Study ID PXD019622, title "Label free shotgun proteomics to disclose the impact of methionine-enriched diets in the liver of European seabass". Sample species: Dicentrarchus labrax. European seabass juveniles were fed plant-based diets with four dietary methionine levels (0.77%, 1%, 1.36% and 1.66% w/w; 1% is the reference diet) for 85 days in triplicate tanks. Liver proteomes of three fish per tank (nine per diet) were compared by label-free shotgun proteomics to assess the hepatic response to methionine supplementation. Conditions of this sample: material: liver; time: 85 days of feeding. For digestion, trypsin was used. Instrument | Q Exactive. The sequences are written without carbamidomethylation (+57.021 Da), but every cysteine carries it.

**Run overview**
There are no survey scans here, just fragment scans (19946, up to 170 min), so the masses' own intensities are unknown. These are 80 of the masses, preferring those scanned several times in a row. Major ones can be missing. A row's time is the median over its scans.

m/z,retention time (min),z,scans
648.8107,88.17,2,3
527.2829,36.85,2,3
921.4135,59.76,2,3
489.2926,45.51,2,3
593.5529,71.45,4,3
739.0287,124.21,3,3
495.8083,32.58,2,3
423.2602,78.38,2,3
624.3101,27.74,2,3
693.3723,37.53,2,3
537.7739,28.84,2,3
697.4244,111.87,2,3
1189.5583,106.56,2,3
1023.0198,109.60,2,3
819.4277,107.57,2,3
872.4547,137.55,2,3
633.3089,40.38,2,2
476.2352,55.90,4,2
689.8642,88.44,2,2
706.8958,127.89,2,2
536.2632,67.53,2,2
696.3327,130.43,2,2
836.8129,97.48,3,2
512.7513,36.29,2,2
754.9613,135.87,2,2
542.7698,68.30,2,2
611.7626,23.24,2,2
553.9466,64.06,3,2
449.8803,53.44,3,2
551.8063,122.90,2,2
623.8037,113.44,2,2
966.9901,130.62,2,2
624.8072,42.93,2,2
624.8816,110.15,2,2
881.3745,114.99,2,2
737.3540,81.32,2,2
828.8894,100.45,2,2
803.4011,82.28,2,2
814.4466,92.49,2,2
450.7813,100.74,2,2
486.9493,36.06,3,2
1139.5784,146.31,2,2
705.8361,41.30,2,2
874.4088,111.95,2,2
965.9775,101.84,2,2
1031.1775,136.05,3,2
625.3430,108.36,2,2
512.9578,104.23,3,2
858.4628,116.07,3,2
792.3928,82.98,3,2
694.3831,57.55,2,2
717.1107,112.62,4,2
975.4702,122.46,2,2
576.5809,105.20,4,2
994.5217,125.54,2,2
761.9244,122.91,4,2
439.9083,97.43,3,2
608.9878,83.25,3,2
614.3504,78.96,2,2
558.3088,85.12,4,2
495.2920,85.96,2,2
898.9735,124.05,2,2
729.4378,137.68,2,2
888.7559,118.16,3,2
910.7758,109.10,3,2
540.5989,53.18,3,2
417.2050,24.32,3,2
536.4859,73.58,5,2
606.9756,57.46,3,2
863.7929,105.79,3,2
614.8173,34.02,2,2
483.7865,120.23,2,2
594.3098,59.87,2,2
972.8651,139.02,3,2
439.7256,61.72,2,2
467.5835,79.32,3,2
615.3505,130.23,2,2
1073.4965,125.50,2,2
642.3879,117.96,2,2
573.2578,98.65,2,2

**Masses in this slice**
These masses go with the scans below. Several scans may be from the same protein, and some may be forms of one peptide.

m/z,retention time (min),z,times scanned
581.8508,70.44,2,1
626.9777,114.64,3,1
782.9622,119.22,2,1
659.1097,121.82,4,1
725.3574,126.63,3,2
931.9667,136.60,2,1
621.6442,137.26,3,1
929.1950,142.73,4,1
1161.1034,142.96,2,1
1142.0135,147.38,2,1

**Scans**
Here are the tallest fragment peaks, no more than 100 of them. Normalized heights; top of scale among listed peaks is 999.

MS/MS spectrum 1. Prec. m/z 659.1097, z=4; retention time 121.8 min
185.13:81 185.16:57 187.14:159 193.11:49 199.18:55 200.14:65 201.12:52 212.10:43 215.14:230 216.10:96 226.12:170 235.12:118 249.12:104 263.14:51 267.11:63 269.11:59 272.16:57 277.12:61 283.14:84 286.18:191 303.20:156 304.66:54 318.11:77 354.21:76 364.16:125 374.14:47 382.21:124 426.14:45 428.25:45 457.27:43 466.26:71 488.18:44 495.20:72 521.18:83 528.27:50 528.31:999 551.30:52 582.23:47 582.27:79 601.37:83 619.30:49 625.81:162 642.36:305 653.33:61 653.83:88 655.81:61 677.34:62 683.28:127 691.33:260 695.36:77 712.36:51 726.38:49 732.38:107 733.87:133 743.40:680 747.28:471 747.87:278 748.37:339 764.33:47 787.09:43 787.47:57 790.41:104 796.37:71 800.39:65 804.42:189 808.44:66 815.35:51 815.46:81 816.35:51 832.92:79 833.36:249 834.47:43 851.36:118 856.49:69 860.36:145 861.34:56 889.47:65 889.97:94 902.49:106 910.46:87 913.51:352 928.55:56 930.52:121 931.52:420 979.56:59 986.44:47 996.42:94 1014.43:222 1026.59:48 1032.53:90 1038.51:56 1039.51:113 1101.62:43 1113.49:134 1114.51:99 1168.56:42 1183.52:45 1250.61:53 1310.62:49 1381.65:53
Match: IAKDEGWLAEHMLILGITNPQGVK (99%)
Protein: phosphoenolpyruvate carboxykinase (GTP) (pck2, A0A8C4DW15)
Fragment annotation: 528.31 [y5] | 743.40 [y7] | 913.51 [y9] | 748.37 [b13^2+i] | 642.36 [y6] | 747.87 [b13^2] | 691.33 [b12^2] | 286.18 [y3-17] | 804.42 [b14^2] | 625.81 [b11^2] | 303.20 [y3] | 382.21 [int(PQGV)] | 889.97 [b16^2+i] | 283.14 [int(PQG)] | 185.13 [b2] | 856.49 [y8] | 889.47 [b16^2] | 800.39 [b7] | 272.16 [int(GIT)] | 1250.61 [b11] | 1381.65 [b12] | 726.38 [y7-17] | 1026.59 [y10] | 428.25 [b4] | 488.18 [int(DEGW)]

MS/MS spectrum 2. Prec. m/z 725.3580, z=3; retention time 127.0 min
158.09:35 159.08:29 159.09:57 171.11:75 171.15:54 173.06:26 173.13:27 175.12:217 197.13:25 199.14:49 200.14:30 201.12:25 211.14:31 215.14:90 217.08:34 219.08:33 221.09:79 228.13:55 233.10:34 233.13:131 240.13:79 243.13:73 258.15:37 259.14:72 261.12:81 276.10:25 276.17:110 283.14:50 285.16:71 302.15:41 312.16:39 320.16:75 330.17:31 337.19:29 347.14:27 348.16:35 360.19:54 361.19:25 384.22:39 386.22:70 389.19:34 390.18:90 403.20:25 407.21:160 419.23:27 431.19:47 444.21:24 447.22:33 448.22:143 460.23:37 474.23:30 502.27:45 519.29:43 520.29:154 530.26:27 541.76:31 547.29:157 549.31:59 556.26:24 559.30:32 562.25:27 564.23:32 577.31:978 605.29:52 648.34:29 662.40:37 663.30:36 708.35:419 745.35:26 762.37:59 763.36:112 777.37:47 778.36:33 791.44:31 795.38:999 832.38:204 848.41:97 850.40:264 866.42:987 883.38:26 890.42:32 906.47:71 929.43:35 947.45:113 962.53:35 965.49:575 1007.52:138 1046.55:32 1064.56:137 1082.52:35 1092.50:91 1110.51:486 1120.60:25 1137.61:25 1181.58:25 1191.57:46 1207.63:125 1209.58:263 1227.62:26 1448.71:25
Match: YGVQVTDSPYVVASMGIMTR (99%)
Protein: phosphoenolpyruvate carboxykinase (GTP) (pck2, A0A8C4DW15)
Fragment annotation: 795.38 [y7] | 866.42 [y8] | 577.31 [y5] | 965.49 [y9] | 1110.51 [b10] | 708.35 [y6] | 850.40 [b8] | 1209.58 [b11] | 175.12 [y1] | 832.38 [b8-18] | 407.21 [y3] | 547.29 [b5] | 520.29 [y4] | 448.22 [b4] | 1064.56 [y10] | 233.13 [int(PY-28)] | 947.45 [b9] | 763.36 [b7] | 276.17 [y2] | 848.41 [y8-18] | 1092.50 [b10-18] | 390.18 [y3-17] | 261.12 [int(PY)] | 221.09 [b2] | 240.13 [int(VAS-18)] | 171.11 [int(VA)] | 320.16 [b3] | 259.14 [y2-17] | 285.16 [int(GVQ)] | 228.13 [int(VQ)] | 360.19 [int(PYV)] | 171.15 [int(VV-28)] | 199.14 [int(VV)] | 777.37 [y7-18] | 431.19 [b4-17] | 1191.57 [b11-18] | 519.29 [a5] | 302.15 [b3-18] | 384.22 [int(GVQV)] | 258.15 [int(VAS)] | 348.16 [int(SPY)] | 158.09 [y1-17] | 929.43 [b9-18] | 1082.52 [a10] | 233.10 [int(MT)] | 217.08 [int(TD)] | 389.19 [int(VASM)] | 778.36 [y7-17] | 219.08 [int(SM)] | 447.22 [int(SPYV)] | 559.30 [y5-18] | 1046.55 [y10-18] | 200.14 [int(VQ-28)] | 648.34 [b6] | 159.08 [int(AS)] | 347.14 [int(ASMG)] | 530.26 [b5-17] | 173.13 [int(VT-28)] | 745.35 [b7-18] | 1227.62 [y11] | 1448.71 [b14-18] | 201.12 [int(VT)] | 1181.58 [a11] | 276.10 [int(SMG)] | 403.20 [int(GIMT)] | 444.21 [int(QVTD)]

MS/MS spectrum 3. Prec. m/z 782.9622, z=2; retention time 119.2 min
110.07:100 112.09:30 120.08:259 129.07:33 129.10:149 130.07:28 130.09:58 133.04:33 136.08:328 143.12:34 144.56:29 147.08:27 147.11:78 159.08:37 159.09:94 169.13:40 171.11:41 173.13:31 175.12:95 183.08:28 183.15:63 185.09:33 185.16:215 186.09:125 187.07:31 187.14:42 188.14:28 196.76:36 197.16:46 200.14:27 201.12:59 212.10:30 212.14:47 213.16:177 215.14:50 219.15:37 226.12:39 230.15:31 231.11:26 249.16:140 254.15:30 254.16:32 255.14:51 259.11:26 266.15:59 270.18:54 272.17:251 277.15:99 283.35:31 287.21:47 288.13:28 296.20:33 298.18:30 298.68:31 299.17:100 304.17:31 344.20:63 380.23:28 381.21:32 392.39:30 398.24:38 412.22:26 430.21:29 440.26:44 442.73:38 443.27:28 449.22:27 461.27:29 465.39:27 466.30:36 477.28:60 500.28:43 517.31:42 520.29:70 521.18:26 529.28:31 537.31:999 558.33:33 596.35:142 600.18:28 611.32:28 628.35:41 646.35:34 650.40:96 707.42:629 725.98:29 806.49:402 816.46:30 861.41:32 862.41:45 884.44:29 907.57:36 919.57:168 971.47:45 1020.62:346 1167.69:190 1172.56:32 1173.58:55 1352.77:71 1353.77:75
Match: VLGQFTLVGIPPAPR (99%)
Protein: Stress-70 protein, mitochondrial (hspa9, A0A8C4HGC6)
Fragment annotation: 537.31 [y5] | 707.42 [y7] | 806.49 [y8] | 1020.62 [y10] | 120.08 [imm F] | 272.17 [y2] | 185.16 [a2] | 1167.69 [y11] | 213.16 [b2] | 919.57 [y9] | 186.09 [int(GQ)] | 299.17 [int(LGQ)] | 650.40 [y6] | 175.12 [y1] | 1353.77 [y13+i] | 1352.77 [y13] | 520.29 [y5-17] | 266.15 [int(PPA)] | 270.18 [b3] | 255.14 [y2-17] | 215.14 [int(TL)] | 440.26 [y4] | 187.14 [int(TL-28)] | 171.11 [int(LG)] | 628.35 [b6-18] | 398.24 [b4] | 143.12 [int(LG-28)] | 646.35 [b6] | 254.16 [y2-18] | 381.21 [b4-17] | 112.09 [imm R-17] | 461.27 [int(FTLV)] | 380.23 [b4-18]

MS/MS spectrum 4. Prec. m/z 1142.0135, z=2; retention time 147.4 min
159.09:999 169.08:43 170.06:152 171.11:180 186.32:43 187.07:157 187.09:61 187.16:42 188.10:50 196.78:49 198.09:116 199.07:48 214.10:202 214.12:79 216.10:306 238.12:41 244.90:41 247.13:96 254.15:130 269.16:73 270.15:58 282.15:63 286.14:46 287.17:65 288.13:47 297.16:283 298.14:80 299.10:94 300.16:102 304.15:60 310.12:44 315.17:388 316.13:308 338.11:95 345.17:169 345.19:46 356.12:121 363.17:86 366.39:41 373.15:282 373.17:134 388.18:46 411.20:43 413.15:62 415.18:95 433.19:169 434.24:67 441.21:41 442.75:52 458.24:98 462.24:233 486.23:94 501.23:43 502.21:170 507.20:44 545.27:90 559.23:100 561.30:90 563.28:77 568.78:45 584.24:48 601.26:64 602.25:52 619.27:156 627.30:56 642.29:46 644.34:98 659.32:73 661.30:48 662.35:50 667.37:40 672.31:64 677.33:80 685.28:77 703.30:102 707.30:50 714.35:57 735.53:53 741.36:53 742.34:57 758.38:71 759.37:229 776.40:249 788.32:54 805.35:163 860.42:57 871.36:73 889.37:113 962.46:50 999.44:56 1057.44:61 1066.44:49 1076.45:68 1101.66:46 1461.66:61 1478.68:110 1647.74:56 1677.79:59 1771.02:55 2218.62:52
Match: NTVFTNVGETSDGGVWWEGLD (99%)
Protein: phosphoenolpyruvate carboxykinase (GTP) (pck2, A0A8C4DW15)
Fragment annotation: 159.09 [imm W] | 315.17 [b3] | 316.13 [int(WE)] | 216.10 [b2] | 297.16 [b3-18] | 776.40 [b7] | 462.24 [b4] | 759.37 [b7-17] | 171.11 [int(GL)] | 502.21 [int(WWE)] | 433.19 [y4] | 345.17 [int(WW-28)] | 805.35 [y6] | 187.07 [int(GE)] | 619.27 [y5] | 373.17 [int(WW)] | 198.09 [b2-18] | 1478.68 [b15] | 300.16 [int(EGL)] | 559.23 [int(WWEG)] | 247.13 [y2] | 415.18 [y4-18] | 486.23 [int(WEGL)] | 545.27 [b5-18] | 363.17 [int(FTN)] | 677.33 [b6] | 298.14 [b3-17] | 214.12 [int(NV)] | 563.28 [b5] | 659.32 [b6-18] | 758.38 [b7-18] | 434.24 [a4] | 287.17 [a3] | 601.26 [y5-18] | 282.15 [int(EGL-18)] | 1461.66 [b15-17] | 304.15 [y3] | 1647.74 [b16-17] | 188.10 [a2] | 962.46 [b9] | 199.07 [b2-17] | 288.13 [int(WE-28)] | 286.14 [y3-18]

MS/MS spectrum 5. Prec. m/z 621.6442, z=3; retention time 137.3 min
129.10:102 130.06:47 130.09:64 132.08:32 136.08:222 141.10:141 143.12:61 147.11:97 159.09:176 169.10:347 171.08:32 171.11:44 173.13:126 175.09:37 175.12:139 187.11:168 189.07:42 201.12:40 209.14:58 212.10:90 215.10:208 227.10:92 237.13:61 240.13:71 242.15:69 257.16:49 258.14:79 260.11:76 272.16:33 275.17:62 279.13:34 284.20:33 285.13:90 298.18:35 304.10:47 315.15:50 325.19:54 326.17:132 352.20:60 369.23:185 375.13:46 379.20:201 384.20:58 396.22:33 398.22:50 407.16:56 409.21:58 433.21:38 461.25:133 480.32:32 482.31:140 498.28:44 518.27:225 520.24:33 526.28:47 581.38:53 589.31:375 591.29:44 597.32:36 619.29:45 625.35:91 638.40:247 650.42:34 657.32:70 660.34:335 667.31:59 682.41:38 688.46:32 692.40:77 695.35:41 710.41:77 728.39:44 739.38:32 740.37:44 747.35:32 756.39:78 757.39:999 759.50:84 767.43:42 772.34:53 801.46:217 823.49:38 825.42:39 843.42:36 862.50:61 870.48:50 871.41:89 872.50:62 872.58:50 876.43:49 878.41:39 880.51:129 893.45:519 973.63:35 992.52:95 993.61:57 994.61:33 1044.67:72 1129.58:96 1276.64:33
Match: VDMGALFHVPTSFWQK (99%)
Protein: phosphoenolpyruvate carboxykinase (GTP) (pck2, A0A8C4DW15)
Fragment annotation: 893.45 [y7] | 215.10 [b2] | 159.09 [imm W] | 187.11 [a2] | 461.25 [y3] | 129.10 [y1-18] | 147.11 [y1] | 1129.58 [y9] | 992.52 [y8] | 871.41 [b8] | 258.14 [y2-17] | 260.11 [int(MGA)] | 242.15 [int(GAL)] | 130.09 [y1-17] | 275.17 [y2] | 384.20 [int(FHV)] | 398.22 [int(LFH)] | 257.16 [y2-18] | 304.10 [int(DMG)] | 375.13 [int(DMGA)] | 619.29 [int(PTSFW)] | 591.29 [y4-17] | 695.35 [y5] | 433.21 [int(PTSF)] | 843.42 [a8] | 298.18 [int(VPT)] | 1276.64 [y10] | 747.35 [int(PTSFWQ)]
Probably mixed in: LGLPEVTLGLLPAAGGTQR/3 at m/z 621.69, with 171.11 [b2] | 175.12 [y1] | 284.20 [b3] | 518.27 [y5] | 589.31 [y6] | 660.34 [y7] | 710.41 [b7] | 757.39 [y8] | 823.49 [b8] | 870.48 [y9] | 880.51 [b9]

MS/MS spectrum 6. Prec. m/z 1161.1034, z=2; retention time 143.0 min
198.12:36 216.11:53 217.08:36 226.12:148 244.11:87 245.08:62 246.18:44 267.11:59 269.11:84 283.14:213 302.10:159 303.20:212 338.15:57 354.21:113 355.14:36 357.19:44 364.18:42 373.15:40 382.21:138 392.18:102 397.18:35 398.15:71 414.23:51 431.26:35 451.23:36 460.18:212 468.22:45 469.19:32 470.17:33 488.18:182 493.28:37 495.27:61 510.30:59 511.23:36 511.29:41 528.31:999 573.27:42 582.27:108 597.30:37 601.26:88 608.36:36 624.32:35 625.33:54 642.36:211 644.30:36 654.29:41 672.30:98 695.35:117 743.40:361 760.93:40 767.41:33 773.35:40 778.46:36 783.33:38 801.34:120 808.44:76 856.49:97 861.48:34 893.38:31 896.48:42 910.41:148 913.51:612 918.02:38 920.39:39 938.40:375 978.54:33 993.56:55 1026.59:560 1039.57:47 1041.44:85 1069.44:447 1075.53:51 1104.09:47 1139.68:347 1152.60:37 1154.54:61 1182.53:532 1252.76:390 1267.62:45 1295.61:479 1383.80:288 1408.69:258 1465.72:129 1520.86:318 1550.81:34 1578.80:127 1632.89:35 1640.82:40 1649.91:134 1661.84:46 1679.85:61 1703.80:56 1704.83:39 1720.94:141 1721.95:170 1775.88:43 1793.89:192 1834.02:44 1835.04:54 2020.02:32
Compared with scan 1, this peptide measures about 312.22 Da lighter. Shared peaks include that scan's y3, y5, y6, y7, y8, y9 and y10. Moved by the same mass: scan 1's b7 to 488.18 (b4 here), b11 to 938.40 (b8 here), b12 to 1069.44 (b9 here).
Match: DEGWLAEHMLILGITNPQGVK (99%)
Protein: phosphoenolpyruvate carboxykinase (GTP) (pck2, A0A8C4DW15)
Fragment annotation: 528.31 [y5] | 913.51 [y9] | 1026.59 [y10] | 1182.53 [b10] | 1295.61 [b11] | 1069.44 [b9] | 1252.76 [y12] | 938.40 [b8] | 743.40 [y7] | 1139.68 [y11] | 1520.86 [y14] | 1383.80 [y13] | 1408.69 [b12] | 283.14 [int(PQG)] | 303.20 [y3] | 460.18 [a4] | 642.36 [y6] | 1793.89 [b16] | 488.18 [b4] | 1721.95 [y16+i] | 302.10 [b3] | 910.41 [a8] | 226.12 [int(PQ)] | 1720.94 [y16] | 382.21 [int(PQGV)] | 1649.91 [y15] | 1465.72 [b13] | 1578.80 [b14] | 801.34 [b7] | 672.30 [b6] | 856.49 [y8] | 601.26 [b5] | 244.11 [int(GW)] | 1041.44 [a9] | 269.11 [int(HM)] | 398.15 [int(EHM)] | 245.08 [b2] | 495.27 [int(HMLI)] | 1154.54 [a10] | 1679.85 [b15] | 267.11 [int(EH)] | 338.15 [int(AEH)] | 625.33 [y6-17] | 216.11 [int(GW-28)] | 414.23 [y4-17] | 1661.84 [b15-18] | 1267.62 [a11] | 246.18 [y2] | 357.19 [int(GWL)] | 1834.02 [y17] | 1775.88 [b16-18] | 573.27 [a5] | 896.48 [y9-17] | 654.29 [b6-18] | 511.29 [y5-17] | 373.15 [int(EGW)] | 760.93 [y14^2] | 773.35 [a7] | 920.39 [b8-18] | 783.33 [b7-18] | 1152.60 [precursor-17^2] | 198.12 [int(PQ-28)] | 451.23 [int(LAEH)] | 644.30 [a6] | 511.23 [int(EHML)] | 355.14 [int(EGW-18)] | 217.08 [a2] | 1632.89 [y15-17] | 397.18 [int(NPQG)] | 431.26 [y4] | 1550.81 [a14] | 470.17 [b4-18] | 469.19 [int(AEHM)]

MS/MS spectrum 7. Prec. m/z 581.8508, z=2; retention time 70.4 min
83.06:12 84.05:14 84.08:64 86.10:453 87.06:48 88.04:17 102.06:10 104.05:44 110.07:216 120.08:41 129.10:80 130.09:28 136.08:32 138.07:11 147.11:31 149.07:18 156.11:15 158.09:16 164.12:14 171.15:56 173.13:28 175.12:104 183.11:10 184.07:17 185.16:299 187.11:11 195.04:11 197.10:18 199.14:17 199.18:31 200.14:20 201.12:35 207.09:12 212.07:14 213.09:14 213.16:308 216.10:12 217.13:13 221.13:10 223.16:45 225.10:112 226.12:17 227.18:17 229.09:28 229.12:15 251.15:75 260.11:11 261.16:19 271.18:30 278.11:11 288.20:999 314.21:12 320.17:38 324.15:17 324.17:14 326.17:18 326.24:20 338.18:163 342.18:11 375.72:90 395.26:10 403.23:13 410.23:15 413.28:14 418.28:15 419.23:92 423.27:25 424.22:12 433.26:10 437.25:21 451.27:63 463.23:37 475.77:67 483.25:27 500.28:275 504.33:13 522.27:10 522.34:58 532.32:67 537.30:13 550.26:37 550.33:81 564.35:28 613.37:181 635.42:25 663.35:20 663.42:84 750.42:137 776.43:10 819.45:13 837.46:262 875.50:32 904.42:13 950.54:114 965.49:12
Match: VLISHLPDLR (99%)
Protein: phosphoenolpyruvate carboxykinase (GTP) (pck2, A0A8C4DW15)
Fragment annotation: 288.20 [y2] | 86.10 [imm L/I] | 213.16 [b2] | 185.16 [a2] | 500.28 [y4] | 837.46 [y7] | 110.07 [imm H] | 613.37 [y5] | 338.18 [int(ISH)] | 750.42 [y6] | 950.54 [y8] | 225.10 [int(SH)] | 175.12 [y1] | 419.23 [y7^2] | 375.72 [y6^2] | 663.42 [b6] | 550.33 [b5] | 251.15 [int(HL)] | 475.77 [y8^2] | 532.32 [y9^2] | 451.27 [int(LISH)] | 522.34 [a5] | 223.16 [int(HL-28)] | 320.17 [int(ISH-18)] | 463.23 [int(HLPD)] | 201.12 [int(IS)] | 875.50 [b8] | 199.18 [int(LI-28)] | 271.18 [y2-17] | 173.13 [int(IS-28)] | 483.25 [y4-17] | 635.42 [a6] | 326.24 [b3] | 197.10 [int(SH-28)] | 326.17 [int(LPD)] | 88.04 [imm D] | 227.18 [int(LI)] | 158.09 [y1-17] | 229.12 [int(DL)] | 410.23 [y7-18^2] | 213.09 [int(PD)] | 413.28 [b4] | 819.45 [y7-18] | 403.23 [y3] | 207.09 [int(SH-18)] | 314.21 [int(LIS)] | 183.11 [int(IS-18)] | 395.26 [b4-18]

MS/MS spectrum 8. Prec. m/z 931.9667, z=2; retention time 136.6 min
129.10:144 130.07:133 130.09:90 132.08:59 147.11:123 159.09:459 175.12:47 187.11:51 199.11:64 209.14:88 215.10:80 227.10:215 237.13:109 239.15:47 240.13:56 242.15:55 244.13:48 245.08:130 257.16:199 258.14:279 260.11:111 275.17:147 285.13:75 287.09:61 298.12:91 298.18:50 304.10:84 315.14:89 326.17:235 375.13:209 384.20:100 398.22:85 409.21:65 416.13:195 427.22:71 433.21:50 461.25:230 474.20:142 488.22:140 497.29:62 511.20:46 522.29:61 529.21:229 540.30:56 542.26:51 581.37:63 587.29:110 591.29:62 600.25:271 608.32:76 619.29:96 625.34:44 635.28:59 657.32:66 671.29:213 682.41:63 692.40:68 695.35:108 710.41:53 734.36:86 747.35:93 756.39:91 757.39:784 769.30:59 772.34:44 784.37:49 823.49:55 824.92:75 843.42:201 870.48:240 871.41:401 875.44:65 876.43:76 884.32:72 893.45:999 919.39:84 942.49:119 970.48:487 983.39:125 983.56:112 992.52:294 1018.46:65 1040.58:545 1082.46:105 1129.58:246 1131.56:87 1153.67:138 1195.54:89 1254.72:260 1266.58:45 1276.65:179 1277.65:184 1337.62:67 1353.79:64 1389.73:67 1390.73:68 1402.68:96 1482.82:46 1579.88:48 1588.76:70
Same neutral mass as scan 5, in a different charge state. Recurring here: that scan's y1, y2, y3, y5, y7, y8, y9 and y10.
Match: VDMGALFHVPTSFWQK (99%)
Protein: phosphoenolpyruvate carboxykinase (GTP) (pck2, A0A8C4DW15)
Fragment annotation: 893.45 [y7] | 970.48 [b9] | 159.09 [imm W] | 871.41 [b8] | 992.52 [y8] | 258.14 [y2-17] | 1129.58 [y9] | 461.25 [y3] | 375.13 [int(DMGA)] | 843.42 [a8] | 257.16 [y2-18] | 1277.65 [y10+i] | 1276.65 [y10] | 275.17 [y2] | 129.10 [y1-18] | 474.20 [b5] | 147.11 [y1] | 942.49 [a9] | 260.11 [int(MGA)] | 587.29 [b6] | 695.35 [y5] | 384.20 [int(FHV)] | 1402.68 [b13] | 619.29 [int(PTSFW)] | 747.35 [int(PTSFWQ)] | 130.09 [y1-17] | 734.36 [b7] | 398.22 [int(LFH)] | 304.10 [int(DMG)] | 215.10 [b2] | 608.32 [y4] | 876.43 [y7-17] | 824.92 [y14^2] | 1588.76 [b14] | 1390.73 [y11+i] | 1389.73 [y11] | 875.44 [y7-18] | 591.29 [y4-17] | 497.29 [int(LFHV)] | 242.15 [int(GAL)] | 187.11 [a2] | 433.21 [int(PTSF)] | 298.18 [int(VPT)]
Probably mixed in: LGLPEVTLGLLPAAGGTQR/2 at m/z 932.04, with 175.12 [y1] | 710.41 [b7] | 757.39 [y8] | 823.49 [b8] | 870.48 [y9] | 983.56 [y10] | 1040.58 [y11] | 1153.67 [y12] | 1254.72 [y13] | 1353.79 [y14] | 1482.82 [y15] | 1579.88 [y16]

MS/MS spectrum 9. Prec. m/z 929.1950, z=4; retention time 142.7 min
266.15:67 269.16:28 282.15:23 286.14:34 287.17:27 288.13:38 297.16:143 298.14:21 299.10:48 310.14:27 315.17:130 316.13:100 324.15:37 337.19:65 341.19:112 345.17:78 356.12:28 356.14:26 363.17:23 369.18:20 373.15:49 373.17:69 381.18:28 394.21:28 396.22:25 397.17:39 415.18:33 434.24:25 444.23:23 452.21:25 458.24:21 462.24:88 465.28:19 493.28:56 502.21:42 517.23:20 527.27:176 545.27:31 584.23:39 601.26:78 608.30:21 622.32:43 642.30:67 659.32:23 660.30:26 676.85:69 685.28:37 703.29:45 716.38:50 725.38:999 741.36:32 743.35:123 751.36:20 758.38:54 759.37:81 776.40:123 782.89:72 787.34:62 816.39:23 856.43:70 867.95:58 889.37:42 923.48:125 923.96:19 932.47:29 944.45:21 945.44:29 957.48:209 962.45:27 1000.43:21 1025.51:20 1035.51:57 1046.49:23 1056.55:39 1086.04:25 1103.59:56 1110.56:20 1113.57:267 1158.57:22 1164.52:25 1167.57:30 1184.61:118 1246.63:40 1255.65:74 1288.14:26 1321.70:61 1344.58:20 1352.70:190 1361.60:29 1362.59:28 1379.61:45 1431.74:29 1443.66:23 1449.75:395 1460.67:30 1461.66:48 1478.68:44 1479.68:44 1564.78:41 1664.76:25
Compared with scan 4, this peptide measures about 1430.74 Da heavier. The peaks in common include scan 4's b3, b4, b7 and b15.
Match: NTVFTNVGETSDGGVWWEGLDPPAAGVTLTDWHGK (99%)
Protein: phosphoenolpyruvate carboxykinase (GTP) (pck2, A0A8C4DW15)
Fragment annotation: 725.38 [y14^2] | 1449.75 [y14] | 1113.57 [y10] | 957.48 [y8] | 1352.70 [y13] | 527.27 [y4] | 297.16 [b3-18] | 315.17 [b3] | 743.35 [y6] | 776.40 [b7] | 1184.61 [y11] | 341.19 [y3] | 316.13 [int(WE)] | 462.24 [b4] | 759.37 [b7-17] | 1255.65 [y12] | 782.89 [y15^2] | 856.43 [y7] | 676.85 [y13^2] | 266.15 [int(PPA)] | 642.30 [y5] | 337.19 [int(PPAA)] | 867.95 [y17^2] | 493.28 [int(PPAAGV)] | 758.38 [b7-18] | 716.38 [y14-18^2] | 373.15 [int(WEG)] | 1461.66 [b15-17] | 1379.61 [b14] | 1479.68 [b15+i] | 1478.68 [b15] | 502.21 [int(WWE)] | 1564.78 [y15] | 1056.55 [y9] | 288.13 [int(WE-28)] | 324.15 [int(WH)] | 286.14 [int(VGE)] | 415.18 [int(EGLD)] | 545.27 [b5-18] | 1460.67 [b15-18] | 945.44 [b9-17] | 1361.60 [b14-18] | 932.47 [y18^2] | 1431.74 [y14-18] | 394.21 [int(PPAAG)] | 381.18 [int(DPPA)] | 1362.59 [b14-17] | 287.17 [a3] | 310.14 [int(DPP)] | 660.30 [b6-17] | 1664.76 [b16] | 396.22 [int(PAAGV)] | 434.24 [a4] | 659.32 [b6-18] | 363.17 [int(FTN)] | 1046.49 [b10-17] | 816.39 [b8-17] | 444.23 [b4-18] | 298.14 [b3-17] | 944.45 [b9-18] | 1025.51 [y19^2]

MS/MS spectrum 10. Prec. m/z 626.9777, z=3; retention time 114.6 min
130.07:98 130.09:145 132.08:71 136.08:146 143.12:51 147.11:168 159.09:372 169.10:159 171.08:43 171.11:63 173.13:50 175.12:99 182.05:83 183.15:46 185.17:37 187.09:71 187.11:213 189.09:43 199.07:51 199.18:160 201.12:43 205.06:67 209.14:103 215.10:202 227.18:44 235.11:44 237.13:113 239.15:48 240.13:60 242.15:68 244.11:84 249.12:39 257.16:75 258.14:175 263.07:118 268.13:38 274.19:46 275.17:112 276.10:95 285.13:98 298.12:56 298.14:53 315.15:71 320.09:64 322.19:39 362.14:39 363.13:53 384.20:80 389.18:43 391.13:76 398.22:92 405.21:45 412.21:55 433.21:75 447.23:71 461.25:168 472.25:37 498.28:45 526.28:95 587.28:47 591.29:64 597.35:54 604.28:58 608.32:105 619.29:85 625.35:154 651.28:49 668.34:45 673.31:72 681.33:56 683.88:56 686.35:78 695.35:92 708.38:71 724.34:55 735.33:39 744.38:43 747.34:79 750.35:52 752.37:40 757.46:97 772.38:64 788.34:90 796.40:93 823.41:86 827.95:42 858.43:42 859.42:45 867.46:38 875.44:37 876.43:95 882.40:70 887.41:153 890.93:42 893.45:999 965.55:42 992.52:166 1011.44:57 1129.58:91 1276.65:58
Relative to scan 8, this peptide measures about 15.99 Da heavier. Recurring here: scan 8's y2, y3, y4, y5, y7, y8, y9 and y10. Moved by the same mass: scan 8's b7 to 750.35, b8 to 887.41.
Match: VDM(+15.99)GALFHVPTSFWQK (99%)
Protein: phosphoenolpyruvate carboxykinase (GTP) (pck2, A0A8C4DW15)
Fragment annotation: 893.45 [y7] | 159.09 [imm W] | 187.11 [a2] | 215.10 [b2] | 258.14 [y2-17] | 147.11 [y1] | 461.25 [y3] | 992.52 [y8] | 887.41 [b8] | 130.09 [y1-17] | 263.07 [int(DM(+15.99))] | 237.13 [int(HV)] | 275.17 [y2] | 608.32 [y4] | 209.14 [int(HV-28)] | 285.13 [int(FH)] | 276.10 [int(M(+15.99)GA)] | 876.43 [y7-17] | 796.40 [y6] | 695.35 [y5] | 398.22 [int(LFH)] | 1129.58 [y9] | 823.41 [b8-64] | 619.29 [int(PTSFW)] | 384.20 [int(FHV)] | 747.34 [int(PTSFWQ)] | 686.35 [b7-64] | 391.13 [int(DM(+15.99)GA)] | 433.21 [int(PTSF)] | 257.16 [y2-18] | 315.15 [int(WQ)] | 447.23 [y7^2] | 242.15 [int(GAL)] | 205.06 [int(M(+15.99)G)] | 320.09 [int(DM(+15.99)G)] | 591.29 [y4-17] | 1276.65 [y10] | 298.14 [b3-64] | 750.35 [b7] | 859.42 [a8] | 235.11 [int(SF)] | 189.09 [int(TS)] | 171.08 [int(TS-18)] | 389.18 [int(M(+15.99)GAL)] | 362.14 [b3] | 875.44 [y7-18]

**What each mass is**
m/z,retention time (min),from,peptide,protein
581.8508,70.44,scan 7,VLISHLPDLR,pck2
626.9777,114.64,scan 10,VDM(+15.99)GALFHVPTSFWQK,pck2
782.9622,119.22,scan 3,VLGQFTLVGIPPAPR,hspa9
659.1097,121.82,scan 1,IAKDEGWLAEHMLILGITNPQGVK,pck2
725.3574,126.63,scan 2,YGVQVTDSPYVVASMGIMTR,pck2
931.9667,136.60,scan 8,VDMGALFHVPTSFWQK,pck2
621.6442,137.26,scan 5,VDMGALFHVPTSFWQK,pck2
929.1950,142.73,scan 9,NTVFTNVGETSDGGVWWEGLDPPAAGVTLTDWHGK,pck2
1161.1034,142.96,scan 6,DEGWLAEHMLILGITNPQGVK,pck2
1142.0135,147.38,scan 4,NTVFTNVGETSDGGVWWEGLD,pck2

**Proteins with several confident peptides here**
- Scans 1, 2, 4, 5, 6, 7, 8, 9 and 10: 7 peptides of phosphoenolpyruvate carboxykinase (GTP) (pck2, A0A8C4DW15). These scans cover residues 185-204, 247-256, 284-307, 384-418 and 606-621 of its 655 residues.